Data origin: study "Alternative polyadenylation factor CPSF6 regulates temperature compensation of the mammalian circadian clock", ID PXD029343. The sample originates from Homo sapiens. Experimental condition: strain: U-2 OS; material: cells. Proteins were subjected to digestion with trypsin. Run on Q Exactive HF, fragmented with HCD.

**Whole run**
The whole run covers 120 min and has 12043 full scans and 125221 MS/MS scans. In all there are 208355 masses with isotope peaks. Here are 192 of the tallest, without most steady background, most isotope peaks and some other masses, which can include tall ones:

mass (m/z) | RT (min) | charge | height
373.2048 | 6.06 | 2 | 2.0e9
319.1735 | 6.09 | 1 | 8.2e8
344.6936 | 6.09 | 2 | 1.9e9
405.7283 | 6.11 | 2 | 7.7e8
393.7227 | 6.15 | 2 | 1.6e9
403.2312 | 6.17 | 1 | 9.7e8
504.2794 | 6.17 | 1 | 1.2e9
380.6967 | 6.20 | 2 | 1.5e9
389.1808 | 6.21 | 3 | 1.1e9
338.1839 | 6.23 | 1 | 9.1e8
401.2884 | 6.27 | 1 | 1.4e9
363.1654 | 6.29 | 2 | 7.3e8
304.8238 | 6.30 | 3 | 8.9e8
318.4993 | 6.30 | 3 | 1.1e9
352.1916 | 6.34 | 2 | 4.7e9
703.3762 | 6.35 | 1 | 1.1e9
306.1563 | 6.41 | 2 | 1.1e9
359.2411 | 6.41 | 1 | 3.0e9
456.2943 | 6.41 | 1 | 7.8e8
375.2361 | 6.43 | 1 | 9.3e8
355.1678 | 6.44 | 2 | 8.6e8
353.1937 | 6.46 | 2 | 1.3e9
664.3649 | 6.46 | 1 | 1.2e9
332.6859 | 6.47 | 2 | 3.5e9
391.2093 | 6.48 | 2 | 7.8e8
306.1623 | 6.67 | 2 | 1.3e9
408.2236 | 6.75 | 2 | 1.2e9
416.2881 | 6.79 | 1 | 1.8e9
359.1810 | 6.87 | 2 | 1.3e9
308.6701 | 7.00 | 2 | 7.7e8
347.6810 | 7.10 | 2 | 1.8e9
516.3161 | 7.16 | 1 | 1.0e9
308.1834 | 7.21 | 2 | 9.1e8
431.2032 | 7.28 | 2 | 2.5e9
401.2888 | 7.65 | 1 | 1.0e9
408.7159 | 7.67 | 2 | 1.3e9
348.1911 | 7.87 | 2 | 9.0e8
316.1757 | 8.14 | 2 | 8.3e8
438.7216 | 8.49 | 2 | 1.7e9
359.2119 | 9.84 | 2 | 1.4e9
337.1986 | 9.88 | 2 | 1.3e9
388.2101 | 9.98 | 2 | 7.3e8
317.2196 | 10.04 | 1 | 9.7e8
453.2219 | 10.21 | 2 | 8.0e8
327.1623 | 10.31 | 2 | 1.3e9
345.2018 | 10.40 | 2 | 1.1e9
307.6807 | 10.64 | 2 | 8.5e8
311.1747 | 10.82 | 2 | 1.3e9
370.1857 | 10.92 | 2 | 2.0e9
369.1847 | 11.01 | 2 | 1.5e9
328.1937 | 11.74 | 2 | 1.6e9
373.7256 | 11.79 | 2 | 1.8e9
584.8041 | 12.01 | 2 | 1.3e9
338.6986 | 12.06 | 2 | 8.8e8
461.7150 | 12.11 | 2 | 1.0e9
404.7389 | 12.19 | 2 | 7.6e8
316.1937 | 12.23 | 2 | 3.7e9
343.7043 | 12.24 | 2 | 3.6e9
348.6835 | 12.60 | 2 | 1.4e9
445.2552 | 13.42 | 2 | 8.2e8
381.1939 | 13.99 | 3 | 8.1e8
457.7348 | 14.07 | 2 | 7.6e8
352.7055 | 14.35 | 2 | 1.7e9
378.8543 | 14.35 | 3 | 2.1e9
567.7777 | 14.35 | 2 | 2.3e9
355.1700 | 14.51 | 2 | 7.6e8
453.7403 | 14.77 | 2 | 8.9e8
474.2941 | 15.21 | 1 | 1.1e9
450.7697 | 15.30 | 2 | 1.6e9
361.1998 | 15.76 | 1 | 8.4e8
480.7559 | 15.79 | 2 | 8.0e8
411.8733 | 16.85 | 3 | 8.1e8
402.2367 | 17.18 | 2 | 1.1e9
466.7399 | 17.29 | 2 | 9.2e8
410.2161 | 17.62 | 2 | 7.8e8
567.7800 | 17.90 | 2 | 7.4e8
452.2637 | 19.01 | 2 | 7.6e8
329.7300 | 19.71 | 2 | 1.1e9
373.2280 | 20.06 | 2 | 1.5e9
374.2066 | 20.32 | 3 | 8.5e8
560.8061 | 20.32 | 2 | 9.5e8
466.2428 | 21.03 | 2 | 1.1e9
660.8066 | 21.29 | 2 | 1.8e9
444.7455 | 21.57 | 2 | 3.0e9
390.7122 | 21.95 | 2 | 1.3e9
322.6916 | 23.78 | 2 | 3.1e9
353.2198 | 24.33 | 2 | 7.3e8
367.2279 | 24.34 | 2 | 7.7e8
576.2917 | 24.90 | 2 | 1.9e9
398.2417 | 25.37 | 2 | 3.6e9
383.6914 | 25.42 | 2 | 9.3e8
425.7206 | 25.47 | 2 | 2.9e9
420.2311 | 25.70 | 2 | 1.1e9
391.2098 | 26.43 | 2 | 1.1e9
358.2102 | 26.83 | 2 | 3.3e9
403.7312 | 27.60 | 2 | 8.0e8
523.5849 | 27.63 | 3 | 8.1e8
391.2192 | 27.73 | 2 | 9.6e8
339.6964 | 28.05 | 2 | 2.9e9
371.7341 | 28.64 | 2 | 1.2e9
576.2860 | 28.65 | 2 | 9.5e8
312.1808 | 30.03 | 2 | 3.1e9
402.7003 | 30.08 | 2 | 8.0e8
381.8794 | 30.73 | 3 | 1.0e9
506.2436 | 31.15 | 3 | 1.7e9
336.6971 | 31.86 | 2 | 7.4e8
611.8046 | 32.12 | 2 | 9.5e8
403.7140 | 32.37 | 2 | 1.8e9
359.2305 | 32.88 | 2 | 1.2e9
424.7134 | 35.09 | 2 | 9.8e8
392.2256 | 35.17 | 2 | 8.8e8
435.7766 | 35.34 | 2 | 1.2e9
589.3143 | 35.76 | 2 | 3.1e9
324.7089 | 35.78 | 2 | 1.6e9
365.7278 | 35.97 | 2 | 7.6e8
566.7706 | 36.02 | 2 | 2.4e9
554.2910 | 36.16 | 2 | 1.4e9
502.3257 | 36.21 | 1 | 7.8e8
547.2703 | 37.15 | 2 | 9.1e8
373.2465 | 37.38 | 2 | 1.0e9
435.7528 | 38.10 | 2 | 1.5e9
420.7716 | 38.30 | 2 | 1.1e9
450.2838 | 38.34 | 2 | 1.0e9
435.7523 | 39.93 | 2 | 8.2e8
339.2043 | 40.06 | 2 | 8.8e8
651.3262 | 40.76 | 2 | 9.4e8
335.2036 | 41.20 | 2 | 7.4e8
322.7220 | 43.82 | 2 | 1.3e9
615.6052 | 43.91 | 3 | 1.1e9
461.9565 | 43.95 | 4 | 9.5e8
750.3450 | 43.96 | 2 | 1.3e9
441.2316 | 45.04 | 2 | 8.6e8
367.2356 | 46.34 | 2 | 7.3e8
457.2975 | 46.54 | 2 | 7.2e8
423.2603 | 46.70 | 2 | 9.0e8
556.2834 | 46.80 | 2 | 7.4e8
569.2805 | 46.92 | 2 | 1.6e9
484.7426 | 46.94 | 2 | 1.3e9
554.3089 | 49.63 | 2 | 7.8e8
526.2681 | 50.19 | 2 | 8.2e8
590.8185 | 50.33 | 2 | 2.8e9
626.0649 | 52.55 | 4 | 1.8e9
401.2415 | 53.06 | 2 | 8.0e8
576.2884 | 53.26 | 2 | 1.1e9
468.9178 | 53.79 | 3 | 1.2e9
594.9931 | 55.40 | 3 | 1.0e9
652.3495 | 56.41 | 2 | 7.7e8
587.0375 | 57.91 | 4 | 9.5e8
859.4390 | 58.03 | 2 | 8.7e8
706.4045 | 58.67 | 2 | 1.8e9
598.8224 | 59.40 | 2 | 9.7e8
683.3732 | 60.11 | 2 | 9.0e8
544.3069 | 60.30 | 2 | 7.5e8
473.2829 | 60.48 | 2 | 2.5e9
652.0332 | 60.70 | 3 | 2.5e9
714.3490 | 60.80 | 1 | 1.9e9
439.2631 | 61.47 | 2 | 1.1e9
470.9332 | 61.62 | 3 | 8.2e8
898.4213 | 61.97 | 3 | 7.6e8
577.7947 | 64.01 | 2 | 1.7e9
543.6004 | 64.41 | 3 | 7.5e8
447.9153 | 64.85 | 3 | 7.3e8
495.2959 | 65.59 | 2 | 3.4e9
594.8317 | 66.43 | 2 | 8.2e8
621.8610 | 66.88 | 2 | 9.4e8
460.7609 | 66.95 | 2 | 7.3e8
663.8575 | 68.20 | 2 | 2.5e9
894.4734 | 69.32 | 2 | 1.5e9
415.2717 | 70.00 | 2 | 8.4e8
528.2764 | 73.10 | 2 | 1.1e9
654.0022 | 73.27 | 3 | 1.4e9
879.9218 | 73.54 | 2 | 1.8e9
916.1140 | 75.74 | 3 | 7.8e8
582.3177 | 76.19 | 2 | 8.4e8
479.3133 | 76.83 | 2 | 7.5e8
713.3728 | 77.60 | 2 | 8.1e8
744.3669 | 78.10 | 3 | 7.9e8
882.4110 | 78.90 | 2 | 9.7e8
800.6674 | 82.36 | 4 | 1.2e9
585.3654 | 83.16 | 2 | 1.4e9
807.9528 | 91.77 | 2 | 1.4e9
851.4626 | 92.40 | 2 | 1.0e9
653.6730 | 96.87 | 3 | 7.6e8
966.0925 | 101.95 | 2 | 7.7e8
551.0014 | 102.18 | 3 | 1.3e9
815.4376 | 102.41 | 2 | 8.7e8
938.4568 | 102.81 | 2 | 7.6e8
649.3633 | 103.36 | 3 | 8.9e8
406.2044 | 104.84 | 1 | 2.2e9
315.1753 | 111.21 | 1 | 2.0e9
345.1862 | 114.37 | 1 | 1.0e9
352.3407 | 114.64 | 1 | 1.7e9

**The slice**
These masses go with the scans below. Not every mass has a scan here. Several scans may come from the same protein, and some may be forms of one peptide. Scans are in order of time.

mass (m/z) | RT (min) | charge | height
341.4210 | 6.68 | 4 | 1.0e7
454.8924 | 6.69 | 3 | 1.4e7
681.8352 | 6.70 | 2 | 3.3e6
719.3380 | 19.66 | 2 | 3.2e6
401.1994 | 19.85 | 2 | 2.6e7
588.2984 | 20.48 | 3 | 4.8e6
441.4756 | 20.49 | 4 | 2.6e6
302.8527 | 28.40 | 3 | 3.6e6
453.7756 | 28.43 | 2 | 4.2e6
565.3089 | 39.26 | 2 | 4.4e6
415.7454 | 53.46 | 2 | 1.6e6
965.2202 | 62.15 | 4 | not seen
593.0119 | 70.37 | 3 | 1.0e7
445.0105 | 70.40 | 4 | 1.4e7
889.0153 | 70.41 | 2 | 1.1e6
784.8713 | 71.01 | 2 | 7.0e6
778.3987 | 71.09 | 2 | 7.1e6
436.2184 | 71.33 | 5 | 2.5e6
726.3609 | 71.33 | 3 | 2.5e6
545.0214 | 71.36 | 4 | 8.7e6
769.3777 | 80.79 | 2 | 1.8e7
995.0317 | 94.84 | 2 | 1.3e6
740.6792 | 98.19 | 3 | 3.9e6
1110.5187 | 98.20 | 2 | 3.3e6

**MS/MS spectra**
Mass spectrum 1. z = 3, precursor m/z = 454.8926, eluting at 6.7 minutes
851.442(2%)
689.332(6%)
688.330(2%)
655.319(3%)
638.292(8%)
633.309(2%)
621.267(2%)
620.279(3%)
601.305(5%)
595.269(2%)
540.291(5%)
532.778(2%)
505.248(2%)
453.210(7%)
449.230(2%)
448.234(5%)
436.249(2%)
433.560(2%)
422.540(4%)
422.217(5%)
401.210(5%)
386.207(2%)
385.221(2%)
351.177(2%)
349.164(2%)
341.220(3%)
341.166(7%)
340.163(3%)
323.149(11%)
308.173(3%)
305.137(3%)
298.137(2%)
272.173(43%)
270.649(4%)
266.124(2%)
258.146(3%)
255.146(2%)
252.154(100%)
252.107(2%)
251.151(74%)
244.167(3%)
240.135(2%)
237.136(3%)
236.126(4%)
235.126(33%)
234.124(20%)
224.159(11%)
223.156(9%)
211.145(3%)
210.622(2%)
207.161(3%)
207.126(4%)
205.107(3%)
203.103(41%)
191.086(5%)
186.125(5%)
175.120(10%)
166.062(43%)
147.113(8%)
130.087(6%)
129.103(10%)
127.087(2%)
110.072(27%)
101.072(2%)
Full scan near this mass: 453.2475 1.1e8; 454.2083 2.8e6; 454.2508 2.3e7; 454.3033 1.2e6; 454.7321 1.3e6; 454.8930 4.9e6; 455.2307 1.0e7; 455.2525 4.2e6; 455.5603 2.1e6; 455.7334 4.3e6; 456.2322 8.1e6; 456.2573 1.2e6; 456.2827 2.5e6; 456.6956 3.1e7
Labelled peaks:
* 147.113 = y1
* 540.291 = y4
* 270.649 = y4(2+)
* 655.319 = y5
* 633.309 = y10(2+)
* 422.540 = y10(3+)
* 349.164 = b3
* 448.234 = b4
* 595.269 = b5
* 298.137 = b5(2+)
* 129.103 = y1-H2O
* 130.087 = y1-NH3
* 258.146 = y2-NH3
* 385.221 = y3-H2O
* 386.207 = y3-NH3
* 638.292 = y5-NH3
* 851.442 = y7-CH4SO
* 207.126 = a2
* 433.560 = precursor-CH4SO(3+)
* 101.072 = immonium Q
* 110.072 = immonium H
Ranked matches: {"PHNVM[Oxidation]IDHQQK": "strong"}
From: Casein kinase II subunit alpha' (CSNK2A2, P19784)

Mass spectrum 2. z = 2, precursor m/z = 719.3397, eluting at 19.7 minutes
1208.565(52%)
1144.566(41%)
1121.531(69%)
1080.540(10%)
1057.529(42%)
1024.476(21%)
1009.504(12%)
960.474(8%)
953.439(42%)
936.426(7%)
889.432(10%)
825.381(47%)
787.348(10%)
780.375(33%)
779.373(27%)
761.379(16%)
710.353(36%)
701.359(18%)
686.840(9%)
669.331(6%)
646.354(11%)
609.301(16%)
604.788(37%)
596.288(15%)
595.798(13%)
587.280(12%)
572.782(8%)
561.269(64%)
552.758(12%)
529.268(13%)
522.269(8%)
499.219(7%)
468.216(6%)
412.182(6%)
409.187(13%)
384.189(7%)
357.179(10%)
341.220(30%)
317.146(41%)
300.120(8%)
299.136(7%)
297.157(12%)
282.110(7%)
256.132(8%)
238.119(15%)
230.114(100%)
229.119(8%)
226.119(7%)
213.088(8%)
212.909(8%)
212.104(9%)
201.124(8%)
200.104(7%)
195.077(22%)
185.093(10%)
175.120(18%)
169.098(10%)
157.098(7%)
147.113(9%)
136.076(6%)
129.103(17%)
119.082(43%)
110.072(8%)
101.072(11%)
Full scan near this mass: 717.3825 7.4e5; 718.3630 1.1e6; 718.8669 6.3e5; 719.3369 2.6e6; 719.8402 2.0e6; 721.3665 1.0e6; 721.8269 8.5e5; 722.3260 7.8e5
Labelled peaks:
* 175.120 = y1
* 409.187 = y3
* 522.269 = y4
* 609.301 = y5
* 710.353 = y6
* 825.381 = y7
* 953.439 = y8
* 1024.476 = y9
* 1121.531 = y10
* 561.269 = y10(2+)
* 1208.565 = y11
* 604.788 = y11(2+)
* 230.114 = b2
* 317.146 = b3
* 646.354 = y6-CH4SO
* 761.379 = y7-CH4SO
* 960.474 = y9-CH4SO
* 1057.529 = y10-CH4SO
* 529.268 = y10-CH4SO(2+)
* 552.758 = y10-NH3(2+)
* 1144.566 = y11-CH4SO
* 572.782 = y11-CH4SO(2+)
* 212.104 = b2-H2O
* 213.088 = b2-NH3
* 299.136 = b3-H2O
* 300.120 = b3-NH3
* 468.216 = b5-NH3
* 157.098 = SP-CO internal
* 169.098 = PA internal
* 185.093 = SP internal
* 200.104 = AQ internal
* 201.124 = SI internal
* 238.119 = SPA-H2O internal
* 256.132 = SPA internal
* 297.157 = PAQ internal
* 384.189 = QSPA internal
* 412.182 = PAQD internal
* 101.072 = immonium Q
Ranked matches: {"TQSPAQDTSIM[Oxidation]SR": "very strong"}
From: Homeobox protein TGIF2LX (TGIF2LX, Q8IUE1) (or a close relative)

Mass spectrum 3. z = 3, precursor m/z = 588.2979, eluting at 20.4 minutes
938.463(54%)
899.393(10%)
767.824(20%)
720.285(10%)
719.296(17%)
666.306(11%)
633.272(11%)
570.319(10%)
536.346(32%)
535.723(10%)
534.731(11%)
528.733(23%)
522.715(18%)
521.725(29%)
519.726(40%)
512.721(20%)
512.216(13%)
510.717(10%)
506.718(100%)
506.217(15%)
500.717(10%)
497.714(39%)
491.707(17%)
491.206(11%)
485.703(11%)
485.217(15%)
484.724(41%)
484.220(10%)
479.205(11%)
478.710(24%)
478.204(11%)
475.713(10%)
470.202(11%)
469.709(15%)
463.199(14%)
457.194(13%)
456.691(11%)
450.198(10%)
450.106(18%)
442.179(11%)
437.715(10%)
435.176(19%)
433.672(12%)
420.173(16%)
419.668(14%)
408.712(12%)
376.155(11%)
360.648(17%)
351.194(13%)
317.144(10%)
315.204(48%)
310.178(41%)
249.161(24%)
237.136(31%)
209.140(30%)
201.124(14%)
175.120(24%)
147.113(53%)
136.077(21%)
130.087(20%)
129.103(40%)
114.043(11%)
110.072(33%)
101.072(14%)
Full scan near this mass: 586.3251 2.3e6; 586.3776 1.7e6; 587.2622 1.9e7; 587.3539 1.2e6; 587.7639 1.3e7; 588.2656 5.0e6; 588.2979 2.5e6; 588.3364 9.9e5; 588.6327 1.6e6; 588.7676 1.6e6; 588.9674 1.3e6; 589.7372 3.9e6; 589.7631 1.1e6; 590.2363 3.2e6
Labelled peaks:
* 147.113 = y1
* 315.204 = y3
* 351.194 = y7(2+)
* 633.272 = b6
* 317.144 = b6(2+)
* 437.715 = b8(2+)
* 129.103 = y1-H2O
* 130.087 = y1-NH3
* 201.124 = y2-NH3
* 478.204 = b5-H2O
* 666.306 = b13-H2O(2+)
* 101.072 = immonium Q
* 110.072 = immonium H
Ranked matches: {"DAHATHLQSTEASVPAK": "strong"}
From: Homeobox protein TGIF2LX (TGIF2LX, Q8IUE1) (or a close relative)

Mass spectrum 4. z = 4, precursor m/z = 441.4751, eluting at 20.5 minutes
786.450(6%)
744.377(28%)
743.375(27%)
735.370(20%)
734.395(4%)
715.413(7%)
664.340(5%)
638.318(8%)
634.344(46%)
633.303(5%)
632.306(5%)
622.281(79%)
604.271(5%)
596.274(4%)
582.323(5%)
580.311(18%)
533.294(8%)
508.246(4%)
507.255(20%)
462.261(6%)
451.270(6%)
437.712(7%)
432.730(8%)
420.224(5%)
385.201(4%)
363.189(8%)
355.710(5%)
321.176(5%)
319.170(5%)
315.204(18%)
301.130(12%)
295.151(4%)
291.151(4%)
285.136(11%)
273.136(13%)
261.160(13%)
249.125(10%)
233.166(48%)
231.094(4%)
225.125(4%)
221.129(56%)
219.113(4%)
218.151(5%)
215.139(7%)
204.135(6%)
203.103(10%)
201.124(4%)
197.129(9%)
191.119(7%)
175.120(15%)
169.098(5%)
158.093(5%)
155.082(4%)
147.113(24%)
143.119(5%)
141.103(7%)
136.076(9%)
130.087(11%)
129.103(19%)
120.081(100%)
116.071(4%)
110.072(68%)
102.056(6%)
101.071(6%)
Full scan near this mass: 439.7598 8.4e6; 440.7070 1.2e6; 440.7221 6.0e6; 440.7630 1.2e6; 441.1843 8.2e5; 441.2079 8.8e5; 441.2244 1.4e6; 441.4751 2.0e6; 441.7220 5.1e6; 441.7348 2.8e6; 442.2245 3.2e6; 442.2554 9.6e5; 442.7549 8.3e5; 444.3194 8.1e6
The same neutral mass as scan 3, in a different charge state and at about the same time. Recurring here: that scan's b8(2+), y1 and y3.
Labelled peaks:
* 147.113 = y1
* 218.151 = y2
* 315.204 = y3
* 634.344 = y12(2+)
* 437.712 = b8(2+)
* 596.274 = b11(2+)
* 129.103 = y1-H2O
* 130.087 = y1-NH3
* 201.124 = y2-NH3
* 101.071 = immonium Q
* 102.056 = immonium E
* 110.072 = immonium H
Ranked matches: {"DAHATHLQSTEASVPAK": "strong"}
From: Homeobox protein TGIF2LX (TGIF2LX, Q8IUE1) (or a close relative)

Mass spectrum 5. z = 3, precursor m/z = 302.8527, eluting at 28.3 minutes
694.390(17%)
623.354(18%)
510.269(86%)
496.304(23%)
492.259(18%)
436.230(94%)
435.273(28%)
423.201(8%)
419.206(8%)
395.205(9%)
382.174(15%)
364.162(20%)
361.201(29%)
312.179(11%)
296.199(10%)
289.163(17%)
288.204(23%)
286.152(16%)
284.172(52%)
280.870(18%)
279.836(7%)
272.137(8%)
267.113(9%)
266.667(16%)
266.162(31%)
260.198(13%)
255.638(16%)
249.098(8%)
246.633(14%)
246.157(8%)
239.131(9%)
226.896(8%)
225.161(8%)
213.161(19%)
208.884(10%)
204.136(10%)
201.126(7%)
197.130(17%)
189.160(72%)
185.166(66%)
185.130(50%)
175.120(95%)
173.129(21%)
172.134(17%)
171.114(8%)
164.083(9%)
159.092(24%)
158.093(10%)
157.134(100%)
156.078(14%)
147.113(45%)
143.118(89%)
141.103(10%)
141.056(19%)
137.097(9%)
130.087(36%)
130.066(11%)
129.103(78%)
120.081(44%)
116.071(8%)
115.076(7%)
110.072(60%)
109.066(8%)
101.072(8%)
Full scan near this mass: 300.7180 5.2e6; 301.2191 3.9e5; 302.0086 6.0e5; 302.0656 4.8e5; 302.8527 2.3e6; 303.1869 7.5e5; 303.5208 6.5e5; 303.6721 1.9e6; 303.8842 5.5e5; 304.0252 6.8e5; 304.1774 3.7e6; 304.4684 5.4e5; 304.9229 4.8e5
Labelled peaks:
* 147.113 = y1
* 284.172 = y2
* 510.269 = y4
* 255.638 = y4(2+)
* 623.354 = y5
* 312.179 = y5(2+)
* 694.390 = y6
* 213.161 = b2
* 129.103 = y1-H2O
* 130.087 = y1-NH3
* 266.162 = y2-H2O
* 395.205 = y3-H2O
* 492.259 = y4-H2O
* 246.633 = y4-H2O(2+)
* 185.166 = a2
* 364.162 = PEH internal
* 110.072 = immonium H
Ranked matches: {"VLALPEHK": "very strong"}
From: Homeobox protein TGIF2LX (TGIF2LX, Q8IUE1) (or a close relative)

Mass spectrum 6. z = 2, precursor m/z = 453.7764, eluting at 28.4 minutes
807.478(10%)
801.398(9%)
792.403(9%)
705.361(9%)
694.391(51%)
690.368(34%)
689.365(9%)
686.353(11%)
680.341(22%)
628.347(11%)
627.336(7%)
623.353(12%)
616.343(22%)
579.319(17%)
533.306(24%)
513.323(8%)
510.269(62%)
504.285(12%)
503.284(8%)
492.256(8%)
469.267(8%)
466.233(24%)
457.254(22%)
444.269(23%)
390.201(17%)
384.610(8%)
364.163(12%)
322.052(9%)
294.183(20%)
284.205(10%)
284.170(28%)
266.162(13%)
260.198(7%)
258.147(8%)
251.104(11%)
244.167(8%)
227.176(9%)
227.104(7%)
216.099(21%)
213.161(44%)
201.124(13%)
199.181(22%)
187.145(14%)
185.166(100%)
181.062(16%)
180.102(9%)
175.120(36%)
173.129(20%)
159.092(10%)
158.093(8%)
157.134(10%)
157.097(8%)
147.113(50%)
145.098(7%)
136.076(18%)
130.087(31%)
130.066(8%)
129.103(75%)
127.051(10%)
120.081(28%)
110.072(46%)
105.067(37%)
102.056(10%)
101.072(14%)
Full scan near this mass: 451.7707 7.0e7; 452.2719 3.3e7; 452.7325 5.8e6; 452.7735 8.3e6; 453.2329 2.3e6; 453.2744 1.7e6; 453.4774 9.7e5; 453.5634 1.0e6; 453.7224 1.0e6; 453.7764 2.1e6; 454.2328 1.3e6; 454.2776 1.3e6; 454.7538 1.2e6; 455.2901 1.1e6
Same neutral mass as scan 5, in a different charge state and at about the same time. Shared peaks include that scan's b2, y1, y2, y4, y5 and y6.
Labelled peaks:
* 147.113 = y1
* 284.170 = y2
* 510.269 = y4
* 623.353 = y5
* 694.391 = y6
* 807.478 = y7
* 213.161 = b2
* 129.103 = y1-H2O
* 130.087 = y1-NH3
* 266.162 = y2-H2O
* 492.256 = y4-H2O
* 185.166 = a2
* 364.163 = PEH internal
* 102.056 = immonium E
* 110.072 = immonium H
Ranked matches: {"VLALPEHK": "very strong"}
From: Homeobox protein TGIF2LX (TGIF2LX, Q8IUE1) (or a close relative)

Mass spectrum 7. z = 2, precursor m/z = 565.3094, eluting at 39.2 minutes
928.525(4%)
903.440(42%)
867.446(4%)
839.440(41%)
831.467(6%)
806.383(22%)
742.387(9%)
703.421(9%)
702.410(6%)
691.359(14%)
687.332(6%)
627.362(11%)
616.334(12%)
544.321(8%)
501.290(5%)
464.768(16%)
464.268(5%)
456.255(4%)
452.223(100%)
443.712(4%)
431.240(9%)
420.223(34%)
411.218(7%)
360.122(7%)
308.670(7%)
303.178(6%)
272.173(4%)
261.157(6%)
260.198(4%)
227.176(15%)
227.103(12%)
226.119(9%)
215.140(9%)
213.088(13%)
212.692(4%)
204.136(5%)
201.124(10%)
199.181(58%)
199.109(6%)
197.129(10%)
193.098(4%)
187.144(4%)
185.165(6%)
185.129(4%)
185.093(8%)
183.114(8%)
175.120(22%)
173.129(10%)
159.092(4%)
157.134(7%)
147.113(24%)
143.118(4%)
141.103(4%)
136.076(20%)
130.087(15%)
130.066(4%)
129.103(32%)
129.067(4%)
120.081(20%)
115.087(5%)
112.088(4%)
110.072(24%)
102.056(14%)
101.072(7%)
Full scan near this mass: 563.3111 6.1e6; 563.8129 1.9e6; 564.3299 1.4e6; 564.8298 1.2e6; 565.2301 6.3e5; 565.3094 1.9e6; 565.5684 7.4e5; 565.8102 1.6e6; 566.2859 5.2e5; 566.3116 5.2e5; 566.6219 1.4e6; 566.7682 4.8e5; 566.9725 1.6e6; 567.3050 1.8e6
Labelled peaks:
* 175.120 = y1
* 303.178 = y2
* 431.240 = y3
* 544.321 = y4
* 691.359 = y5
* 806.383 = y6
* 903.440 = y7
* 452.223 = y7(2+)
* 227.176 = b2
* 627.362 = y5-CH4SO
* 742.387 = y6-CH4SO
* 839.440 = y7-CH4SO
* 420.223 = y7-CH4SO(2+)
* 443.712 = y7-NH3(2+)
* 199.181 = a2
* 360.122 = PDM[Oxidation] internal
* 101.072 = immonium Q
* 112.088 = immonium R-NH3
Ranked matches: {"ILPDM[Oxidation]LQQR": "very strong"}
From: Homeobox protein TGIF2LX (TGIF2LX, Q8IUE1) (or a close relative)

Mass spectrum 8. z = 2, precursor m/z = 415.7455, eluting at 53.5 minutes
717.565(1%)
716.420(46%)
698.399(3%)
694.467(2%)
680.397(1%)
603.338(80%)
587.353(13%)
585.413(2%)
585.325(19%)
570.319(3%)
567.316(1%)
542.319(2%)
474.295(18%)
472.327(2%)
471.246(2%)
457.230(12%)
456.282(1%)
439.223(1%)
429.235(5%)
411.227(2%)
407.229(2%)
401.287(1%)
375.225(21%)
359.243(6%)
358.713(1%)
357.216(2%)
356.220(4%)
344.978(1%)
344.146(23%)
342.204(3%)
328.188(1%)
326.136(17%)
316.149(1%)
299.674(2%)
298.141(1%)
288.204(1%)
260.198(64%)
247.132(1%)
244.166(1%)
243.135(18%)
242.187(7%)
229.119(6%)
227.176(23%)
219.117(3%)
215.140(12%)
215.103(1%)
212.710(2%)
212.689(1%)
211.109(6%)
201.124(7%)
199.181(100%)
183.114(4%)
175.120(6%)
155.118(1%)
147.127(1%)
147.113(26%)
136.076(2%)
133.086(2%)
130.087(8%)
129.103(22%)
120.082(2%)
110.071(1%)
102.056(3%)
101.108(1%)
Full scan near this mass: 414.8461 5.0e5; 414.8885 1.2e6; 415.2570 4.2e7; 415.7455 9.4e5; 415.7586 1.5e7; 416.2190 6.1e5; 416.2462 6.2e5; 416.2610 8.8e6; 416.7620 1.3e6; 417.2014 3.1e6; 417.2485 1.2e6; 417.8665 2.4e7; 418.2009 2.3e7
Labelled peaks:
* 147.113 = y1
* 260.198 = y2
* 375.225 = y3
* 474.295 = y4
* 129.103 = y1-H2O
* 130.087 = y1-NH3
* 242.187 = y2-H2O
* 357.216 = y3-H2O
* 456.282 = y4-H2O
* 407.229 = precursor-NH3(2+)
* 328.188 = VDL internal
* 101.108 = immonium K
Ranked matches: {"MPKVDLK": "weak"}

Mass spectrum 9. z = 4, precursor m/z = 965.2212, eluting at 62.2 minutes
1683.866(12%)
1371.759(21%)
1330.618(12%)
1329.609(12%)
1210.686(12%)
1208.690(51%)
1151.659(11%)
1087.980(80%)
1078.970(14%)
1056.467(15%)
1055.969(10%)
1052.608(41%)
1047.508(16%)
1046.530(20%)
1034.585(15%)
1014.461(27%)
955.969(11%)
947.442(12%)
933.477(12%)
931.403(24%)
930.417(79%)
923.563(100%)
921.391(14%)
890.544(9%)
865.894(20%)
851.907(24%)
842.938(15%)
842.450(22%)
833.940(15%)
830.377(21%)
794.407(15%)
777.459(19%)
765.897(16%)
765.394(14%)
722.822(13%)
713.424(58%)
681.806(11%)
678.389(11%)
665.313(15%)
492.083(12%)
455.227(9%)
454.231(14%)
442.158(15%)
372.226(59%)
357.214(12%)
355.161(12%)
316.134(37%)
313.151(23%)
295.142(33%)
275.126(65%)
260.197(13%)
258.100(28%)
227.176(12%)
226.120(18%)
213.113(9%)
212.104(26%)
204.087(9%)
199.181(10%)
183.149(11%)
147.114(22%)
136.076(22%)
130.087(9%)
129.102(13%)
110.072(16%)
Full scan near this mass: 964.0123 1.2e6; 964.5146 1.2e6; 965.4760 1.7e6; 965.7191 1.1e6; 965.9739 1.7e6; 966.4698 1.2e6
Labelled peaks:
* 147.114 = y1
* 260.197 = y2
* 713.424 = y6
* 357.214 = y6(2+)
* 923.563 = y8
* 1052.608 = y9
* 1151.659 = y10
* 1208.690 = y11
* 1371.759 = y12
* 1683.866 = y15
* 842.450 = y15(2+)
* 275.126 = b2
* 830.377 = b7
* 1329.609 = b12
* 665.313 = b12(2+)
* 722.822 = b13(2+)
* 865.894 = b17(2+)
* 930.417 = b18(2+)
* 1014.461 = b20(2+)
* 1087.980 = b21(2+)
* 129.102 = y1-H2O
* 130.087 = y1-NH3
* 1034.585 = y9-H2O
* 833.940 = y15-NH3(2+)
* 921.391 = b18-H2O(2+)
* 1078.970 = b21-H2O(2+)
* 212.104 = PN internal
* 226.120 = PQ internal
* 295.142 = PNT-H2O internal
* 313.151 = PNT internal
* 316.134 = PAM[Oxidation] internal
* 355.161 = PQE internal
* 454.231 = PQEV internal
* 110.072 = immonium H
* 136.076 = immonium Y
* 1330.618 = b12 iso1
Ranked matches: {"HHPSNKEEEGLAN[Deamidated]GSAAEPAM[Oxidation]PNTYGVEPLPQEVLK": "moderate", "HHPSN[Deamidated]KEEEGLANGSAAEPAM[Oxidation]PNTYGVEPLPQEVLK": "very weak"}
The fragments leave the site open.
From: DNA replication licensing factor MCM2 (MCM2, P49736)

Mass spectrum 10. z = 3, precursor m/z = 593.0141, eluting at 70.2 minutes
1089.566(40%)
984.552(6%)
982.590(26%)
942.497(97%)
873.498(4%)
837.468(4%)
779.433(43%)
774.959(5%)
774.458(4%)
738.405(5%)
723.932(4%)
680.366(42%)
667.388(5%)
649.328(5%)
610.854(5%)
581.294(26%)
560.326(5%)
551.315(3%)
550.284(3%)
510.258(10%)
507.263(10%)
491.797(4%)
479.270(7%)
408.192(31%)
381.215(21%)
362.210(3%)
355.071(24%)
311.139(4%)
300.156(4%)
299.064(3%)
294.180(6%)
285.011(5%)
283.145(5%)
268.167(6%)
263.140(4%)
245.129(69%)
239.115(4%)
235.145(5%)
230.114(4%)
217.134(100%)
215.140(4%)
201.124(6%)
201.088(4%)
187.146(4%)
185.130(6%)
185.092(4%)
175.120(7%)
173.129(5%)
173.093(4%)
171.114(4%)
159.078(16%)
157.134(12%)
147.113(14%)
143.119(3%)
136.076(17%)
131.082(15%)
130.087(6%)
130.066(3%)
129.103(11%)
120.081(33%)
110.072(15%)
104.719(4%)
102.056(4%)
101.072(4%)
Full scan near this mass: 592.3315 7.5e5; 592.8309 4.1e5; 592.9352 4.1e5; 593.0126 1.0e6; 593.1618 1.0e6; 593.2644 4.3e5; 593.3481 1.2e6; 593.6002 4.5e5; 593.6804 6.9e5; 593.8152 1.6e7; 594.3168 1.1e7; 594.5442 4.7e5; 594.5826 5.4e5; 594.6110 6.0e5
Labelled peaks:
* 175.120 = y1
* 982.590 = y8
* 491.797 = y8(2+)
* 560.326 = y9(2+)
* 610.854 = y10(2+)
* 667.388 = y11(2+)
* 723.932 = y12(2+)
* 774.458 = y13(2+)
* 159.078 = b2
* 230.114 = b3
* 551.315 = y9-H2O(2+)
* 131.082 = a2
* 110.072 = immonium H
* 120.081 = immonium F
* 774.959 = y13(2+) iso1
Ranked matches: {"SAATLITHPFHVITLR": "very strong"}
From: Mitochondrial carrier homolog 2 (MTCH2, Q9Y6C9)

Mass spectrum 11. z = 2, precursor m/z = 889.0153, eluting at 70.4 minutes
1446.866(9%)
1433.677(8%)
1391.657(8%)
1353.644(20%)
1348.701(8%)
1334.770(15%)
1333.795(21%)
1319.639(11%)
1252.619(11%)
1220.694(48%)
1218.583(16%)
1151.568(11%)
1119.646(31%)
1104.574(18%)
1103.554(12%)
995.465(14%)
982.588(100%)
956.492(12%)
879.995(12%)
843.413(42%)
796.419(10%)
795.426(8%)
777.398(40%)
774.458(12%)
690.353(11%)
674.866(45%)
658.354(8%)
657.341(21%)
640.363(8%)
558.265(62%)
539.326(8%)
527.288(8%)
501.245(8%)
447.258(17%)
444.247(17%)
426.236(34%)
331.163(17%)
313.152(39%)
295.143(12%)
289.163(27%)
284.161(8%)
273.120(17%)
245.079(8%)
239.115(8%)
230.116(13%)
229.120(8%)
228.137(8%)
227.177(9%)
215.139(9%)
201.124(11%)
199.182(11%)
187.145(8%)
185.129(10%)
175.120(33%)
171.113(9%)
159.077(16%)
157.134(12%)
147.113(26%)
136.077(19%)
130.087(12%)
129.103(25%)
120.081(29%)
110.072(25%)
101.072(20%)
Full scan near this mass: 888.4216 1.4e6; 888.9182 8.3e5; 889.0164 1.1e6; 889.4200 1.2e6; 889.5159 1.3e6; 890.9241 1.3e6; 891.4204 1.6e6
Same neutral mass as scan 10, in a different charge state and at about the same time. Recurring here: scan 10's b2, b3, y1, y8 and y13(2+).
Labelled peaks:
* 175.120 = y1
* 982.588 = y8
* 1119.646 = y9
* 1220.694 = y10
* 1446.866 = y12
* 774.458 = y13(2+)
* 159.077 = b2
* 230.116 = b3
* 331.163 = b4
* 444.247 = b5
* 313.152 = b4-H2O
* 426.236 = b5-H2O
* 539.326 = b6-H2O
* 640.363 = b7-H2O
* 187.145 = TL-CO internal
* 199.182 = LI-CO internal
* 215.139 = TL internal
* 227.177 = LI internal
* 239.115 = TH internal
* 110.072 = immonium H
* 120.081 = immonium F
Ranked matches: {"SAATLITHPFHVITLR": "very strong"}
From: Mitochondrial carrier homolog 2 (MTCH2, Q9Y6C9)

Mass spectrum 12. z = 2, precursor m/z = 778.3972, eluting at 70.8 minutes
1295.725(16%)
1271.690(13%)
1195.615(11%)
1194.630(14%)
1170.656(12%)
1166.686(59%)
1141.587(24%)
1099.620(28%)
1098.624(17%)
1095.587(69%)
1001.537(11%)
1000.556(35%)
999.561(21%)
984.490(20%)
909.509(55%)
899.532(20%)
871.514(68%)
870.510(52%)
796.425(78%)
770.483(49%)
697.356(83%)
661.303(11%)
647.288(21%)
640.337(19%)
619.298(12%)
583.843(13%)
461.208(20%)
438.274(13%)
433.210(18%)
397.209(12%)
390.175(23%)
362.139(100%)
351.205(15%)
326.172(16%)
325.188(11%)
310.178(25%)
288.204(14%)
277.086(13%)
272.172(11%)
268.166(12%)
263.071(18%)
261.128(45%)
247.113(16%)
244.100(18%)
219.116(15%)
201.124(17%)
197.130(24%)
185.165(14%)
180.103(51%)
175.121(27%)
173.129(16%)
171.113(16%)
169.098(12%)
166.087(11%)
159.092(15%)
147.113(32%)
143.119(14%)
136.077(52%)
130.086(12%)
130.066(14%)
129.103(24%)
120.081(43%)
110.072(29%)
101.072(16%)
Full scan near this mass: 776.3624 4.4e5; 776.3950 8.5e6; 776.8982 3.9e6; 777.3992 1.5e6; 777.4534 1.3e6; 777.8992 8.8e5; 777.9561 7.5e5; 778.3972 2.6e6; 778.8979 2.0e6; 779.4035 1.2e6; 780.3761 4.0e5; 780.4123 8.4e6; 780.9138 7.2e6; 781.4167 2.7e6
Labelled peaks:
* 147.113 = y1
* 310.178 = y2
* 640.337 = y6
* 697.356 = y7
* 796.425 = y8
* 909.509 = y9
* 1095.587 = y10
* 362.139 = b3
* 461.208 = b4
* 647.288 = b5
* 129.103 = y1-H2O
* 130.086 = y1-NH3
* 397.209 = b4-CH4SO
* 433.210 = a4
* 619.298 = a5
* 136.077 = immonium Y
* 159.092 = immonium W
Ranked matches: {"VDM[Oxidation]VWIVGGSSVYK": "very strong"}
From: Dihydrofolate reductase (DHFR, P00374)

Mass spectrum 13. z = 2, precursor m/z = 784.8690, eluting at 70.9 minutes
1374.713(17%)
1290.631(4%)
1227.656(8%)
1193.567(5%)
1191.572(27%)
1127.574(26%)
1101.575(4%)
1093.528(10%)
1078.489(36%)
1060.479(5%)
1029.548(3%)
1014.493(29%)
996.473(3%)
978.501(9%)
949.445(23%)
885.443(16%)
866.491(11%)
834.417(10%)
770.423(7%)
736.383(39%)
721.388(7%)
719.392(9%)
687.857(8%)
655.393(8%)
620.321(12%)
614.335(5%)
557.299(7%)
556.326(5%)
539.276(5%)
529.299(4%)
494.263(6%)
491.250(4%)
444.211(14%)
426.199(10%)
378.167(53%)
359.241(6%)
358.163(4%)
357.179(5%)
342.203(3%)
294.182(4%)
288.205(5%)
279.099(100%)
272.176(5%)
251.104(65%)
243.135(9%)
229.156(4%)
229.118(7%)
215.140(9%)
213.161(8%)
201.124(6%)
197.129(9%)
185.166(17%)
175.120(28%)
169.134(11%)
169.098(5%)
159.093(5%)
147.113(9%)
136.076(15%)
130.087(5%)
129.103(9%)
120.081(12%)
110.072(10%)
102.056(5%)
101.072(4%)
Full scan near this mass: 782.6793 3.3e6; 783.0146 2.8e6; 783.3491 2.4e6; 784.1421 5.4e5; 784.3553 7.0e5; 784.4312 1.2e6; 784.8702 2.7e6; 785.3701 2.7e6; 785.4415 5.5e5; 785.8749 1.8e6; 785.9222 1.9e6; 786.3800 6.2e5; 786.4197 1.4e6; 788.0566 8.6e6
Labelled peaks:
* 175.120 = y1
* 288.205 = y2
* 359.241 = y3
* 620.321 = y5
* 719.392 = y6
* 834.417 = y7
* 949.445 = y8
* 1078.489 = y9
* 1191.572 = y10
* 1290.631 = y11
* 279.099 = b2
* 378.167 = b3
* 491.250 = b4
* 556.326 = y5-CH4SO
* 655.393 = y6-CH4SO
* 770.423 = y7-CH4SO
* 885.443 = y8-CH4SO
* 1014.493 = y9-CH4SO
* 1060.479 = y9-H2O
* 1127.574 = y10-CH4SO
* 251.104 = a2
* 185.166 = VI-CO internal
* 213.161 = VI internal
* 215.140 = IE-CO internal
* 243.135 = IE internal
* 342.203 = VIE internal
* 358.163 = IED internal
* 102.056 = immonium E
* 136.076 = immonium Y
Ranked matches: {"DYVIEDDVNM[Oxidation]AIR": "very strong"}
From: DNA replication licensing factor MCM2 (MCM2, P49736)

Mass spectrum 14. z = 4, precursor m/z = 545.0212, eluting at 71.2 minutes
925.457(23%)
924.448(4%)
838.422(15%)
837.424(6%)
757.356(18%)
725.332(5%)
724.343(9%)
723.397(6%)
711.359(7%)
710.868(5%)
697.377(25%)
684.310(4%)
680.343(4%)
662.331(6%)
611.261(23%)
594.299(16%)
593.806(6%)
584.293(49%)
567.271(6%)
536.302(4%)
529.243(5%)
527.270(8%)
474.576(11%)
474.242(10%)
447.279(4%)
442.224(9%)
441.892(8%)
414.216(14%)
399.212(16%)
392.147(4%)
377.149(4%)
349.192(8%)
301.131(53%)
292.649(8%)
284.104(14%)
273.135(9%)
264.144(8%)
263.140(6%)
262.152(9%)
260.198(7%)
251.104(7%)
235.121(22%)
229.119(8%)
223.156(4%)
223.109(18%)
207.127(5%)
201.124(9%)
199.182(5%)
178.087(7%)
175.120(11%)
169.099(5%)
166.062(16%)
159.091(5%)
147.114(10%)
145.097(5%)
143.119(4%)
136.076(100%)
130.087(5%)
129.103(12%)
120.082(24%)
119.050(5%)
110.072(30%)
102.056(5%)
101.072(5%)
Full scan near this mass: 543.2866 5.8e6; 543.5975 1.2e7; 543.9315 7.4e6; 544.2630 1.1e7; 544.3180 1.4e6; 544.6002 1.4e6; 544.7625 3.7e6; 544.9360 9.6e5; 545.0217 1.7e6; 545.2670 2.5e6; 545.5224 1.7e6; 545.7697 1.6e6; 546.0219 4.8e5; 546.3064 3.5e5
Labelled peaks:
* 175.120 = y1
* 262.152 = y2
* 399.212 = y3
* 527.270 = y4
* 584.293 = y5
* 292.649 = y5(2+)
* 697.377 = y6
* 349.192 = y6(2+)
* 593.806 = y10(2+)
* 662.331 = y11(2+)
* 441.892 = y11(3+)
* 474.242 = y12(3+)
* 301.131 = b2
* 414.216 = b3
* 529.243 = b4
* 757.356 = b6
* 684.310 = b11(2+)
* 567.271 = y5-NH3
* 273.135 = a2
* 201.124 = ID-CO internal
* 207.127 = PH-CO internal
* 229.119 = ID internal
* 235.121 = PH internal
* 377.149 = FND internal
* 611.261 = PHFND internal
* 724.343 = PHFNDI internal
* 101.072 = immonium Q
* 110.072 = immonium H
* 120.082 = immonium F
* 136.076 = immonium Y
* 442.224 = y11(3+) iso1
* 474.576 = y12(3+) iso1
Ranked matches: {"YHIDLDPHFNDILGQHSR": "very strong"}
From: Casein kinase II subunit alpha' (CSNK2A2, P19784)

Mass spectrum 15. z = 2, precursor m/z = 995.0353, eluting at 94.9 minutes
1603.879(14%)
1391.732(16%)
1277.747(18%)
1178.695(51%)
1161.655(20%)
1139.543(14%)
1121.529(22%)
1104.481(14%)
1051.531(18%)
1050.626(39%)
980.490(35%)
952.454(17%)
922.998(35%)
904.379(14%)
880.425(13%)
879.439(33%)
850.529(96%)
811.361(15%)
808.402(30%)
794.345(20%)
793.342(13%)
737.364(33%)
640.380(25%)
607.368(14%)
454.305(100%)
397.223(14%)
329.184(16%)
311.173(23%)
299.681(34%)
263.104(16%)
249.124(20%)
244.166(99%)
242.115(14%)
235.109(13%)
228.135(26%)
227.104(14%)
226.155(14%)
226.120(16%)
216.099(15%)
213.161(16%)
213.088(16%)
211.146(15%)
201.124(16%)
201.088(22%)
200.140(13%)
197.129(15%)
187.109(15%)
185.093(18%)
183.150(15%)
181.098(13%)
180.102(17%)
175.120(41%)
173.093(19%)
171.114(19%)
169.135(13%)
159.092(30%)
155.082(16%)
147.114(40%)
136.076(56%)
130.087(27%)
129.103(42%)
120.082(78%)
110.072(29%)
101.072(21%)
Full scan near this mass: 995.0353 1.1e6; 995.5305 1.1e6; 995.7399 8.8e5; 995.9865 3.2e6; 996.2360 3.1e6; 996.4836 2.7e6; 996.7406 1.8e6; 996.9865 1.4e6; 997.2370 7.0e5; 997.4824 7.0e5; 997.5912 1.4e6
Labelled peaks:
* 147.114 = y1
* 244.166 = y2
* 454.305 = y4
* 640.380 = y5
* 850.529 = y7
* 1050.626 = y9
* 1178.695 = y10
* 1277.747 = y11
* 1603.879 = y14
* 922.998 = y17(2+)
* 242.115 = b3
* 811.361 = b9
* 1139.543 = b12
* 129.103 = y1-H2O
* 130.087 = y1-NH3
* 226.155 = y2-H2O
* 1161.655 = y10-NH3
* 793.342 = b9-H2O
* 794.345 = b9-NH3
* 1121.529 = b12-H2O
* 155.082 = GP internal
* 183.150 = LP-CO internal
* 185.093 = PS internal
* 200.140 = VQ-CO internal
* 201.124 = SL internal
* 211.146 = LP internal
* 213.088 = PD internal
* 216.099 = QS internal
* 228.135 = VQ internal
* 311.173 = QSL-H2O internal
* 329.184 = QSL internal
* 397.223 = PLW internal
* 101.072 = immonium Q
* 159.092 = immonium W
Ranked matches: {"SGPSGPDNVQSLPLWPLPK": "very strong"}
From: Homeobox protein TGIF2LX (TGIF2LX, Q8IUE1)

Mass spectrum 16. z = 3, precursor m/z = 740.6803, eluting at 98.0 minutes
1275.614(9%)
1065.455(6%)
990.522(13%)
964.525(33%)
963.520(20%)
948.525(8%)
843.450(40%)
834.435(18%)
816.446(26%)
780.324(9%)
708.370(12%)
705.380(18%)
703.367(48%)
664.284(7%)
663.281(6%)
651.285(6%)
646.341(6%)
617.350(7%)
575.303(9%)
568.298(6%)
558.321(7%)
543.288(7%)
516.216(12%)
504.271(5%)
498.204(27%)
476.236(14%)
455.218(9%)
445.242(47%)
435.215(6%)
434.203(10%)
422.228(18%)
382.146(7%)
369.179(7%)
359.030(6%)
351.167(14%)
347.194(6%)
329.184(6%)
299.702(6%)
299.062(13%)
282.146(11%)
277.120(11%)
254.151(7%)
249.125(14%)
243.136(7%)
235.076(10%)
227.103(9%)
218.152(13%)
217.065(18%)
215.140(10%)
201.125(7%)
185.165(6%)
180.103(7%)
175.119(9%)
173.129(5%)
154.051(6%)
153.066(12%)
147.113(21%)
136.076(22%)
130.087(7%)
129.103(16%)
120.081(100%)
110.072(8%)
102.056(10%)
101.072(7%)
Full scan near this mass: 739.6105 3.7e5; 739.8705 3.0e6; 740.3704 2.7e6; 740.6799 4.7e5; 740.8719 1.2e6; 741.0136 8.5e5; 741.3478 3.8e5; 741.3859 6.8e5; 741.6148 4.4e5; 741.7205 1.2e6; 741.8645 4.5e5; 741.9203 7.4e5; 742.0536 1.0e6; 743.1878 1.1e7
Labelled peaks:
* 147.113 = y1
* 504.271 = y4
* 617.350 = y5
* 843.450 = y7
* 422.228 = y7(2+)
* 990.522 = y8
* 651.285 = b5
* 780.324 = b6
* 129.103 = y1-H2O
* 130.087 = y1-NH3
* 455.218 = PEID internal
* 568.298 = PEIDL internal
* 101.072 = immonium Q
* 102.056 = immonium E
* 120.081 = immonium F
Ranked matches: {"IM[Oxidation]QDFESDTFFPEIDLEK": "strong"}
From: Dihydrofolate reductase (DHFR, P00374)

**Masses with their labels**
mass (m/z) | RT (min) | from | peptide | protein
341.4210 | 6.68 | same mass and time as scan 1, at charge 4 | PHNVM[Oxidation]IDHQQK | CSNK2A2
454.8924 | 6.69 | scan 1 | PHNVM[Oxidation]IDHQQK | CSNK2A2
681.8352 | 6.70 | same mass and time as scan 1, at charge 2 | PHNVM[Oxidation]IDHQQK | CSNK2A2
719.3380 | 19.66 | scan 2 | TQSPAQDTSIM[Oxidation]SR | TGIF2LX (or a close relative)
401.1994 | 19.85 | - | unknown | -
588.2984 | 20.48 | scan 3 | DAHATHLQSTEASVPAK | TGIF2LX (or a close relative)
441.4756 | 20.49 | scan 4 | DAHATHLQSTEASVPAK | TGIF2LX (or a close relative)
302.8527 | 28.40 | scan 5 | VLALPEHK | TGIF2LX (or a close relative)
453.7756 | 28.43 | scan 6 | VLALPEHK | TGIF2LX (or a close relative)
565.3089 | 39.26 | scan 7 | ILPDM[Oxidation]LQQR | TGIF2LX (or a close relative)
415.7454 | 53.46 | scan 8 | MPKVDLK (uncertain) | -
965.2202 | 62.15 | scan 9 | HHPSNKEEEGLAN[Deamidated]GSAAEPAM[Oxidation]PNTYGVEPLPQEVLK (site uncertain) | MCM2
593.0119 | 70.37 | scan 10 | SAATLITHPFHVITLR | MTCH2
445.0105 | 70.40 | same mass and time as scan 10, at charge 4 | SAATLITHPFHVITLR | MTCH2
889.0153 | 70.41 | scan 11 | SAATLITHPFHVITLR | MTCH2
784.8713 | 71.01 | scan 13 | DYVIEDDVNM[Oxidation]AIR | MCM2
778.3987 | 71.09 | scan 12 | VDM[Oxidation]VWIVGGSSVYK | DHFR
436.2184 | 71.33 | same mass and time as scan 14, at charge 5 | YHIDLDPHFNDILGQHSR | CSNK2A2
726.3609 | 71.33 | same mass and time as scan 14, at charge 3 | YHIDLDPHFNDILGQHSR | CSNK2A2
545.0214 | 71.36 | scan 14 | YHIDLDPHFNDILGQHSR | CSNK2A2
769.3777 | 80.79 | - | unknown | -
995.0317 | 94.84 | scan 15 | SGPSGPDNVQSLPLWPLPK | TGIF2LX
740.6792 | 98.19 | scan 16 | IM[Oxidation]QDFESDTFFPEIDLEK | DHFR
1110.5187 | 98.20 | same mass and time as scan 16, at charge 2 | IM[Oxidation]QDFESDTFFPEIDLEK | DHFR

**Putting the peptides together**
- Scans 1 and 14: 2 peptides of Casein kinase II subunit alpha' (CSNK2A2, P19784). These scans cover residues 160-170 and 262-279 of its 350 residues.
- Scans 2, 3, 4, 5, 6, 7 and 15: 5 peptides of Homeobox protein TGIF2LX (TGIF2LX, Q8IUE1). These scans cover residues 23-35, 43-50, 108-116 and 129-164 of its 241 residues. 4 of the peptides could also come from a close relative.
- Scans 9 and 13: 2 peptides of DNA replication licensing factor MCM2 (MCM2, P49736). These scans cover residues 686-721 and 784-796 of its 904 residues.
- Scans 12 and 16: 2 peptides of Dihydrofolate reductase (DHFR, P00374). These scans cover residues 110-123 and 139-156 of its 187 residues.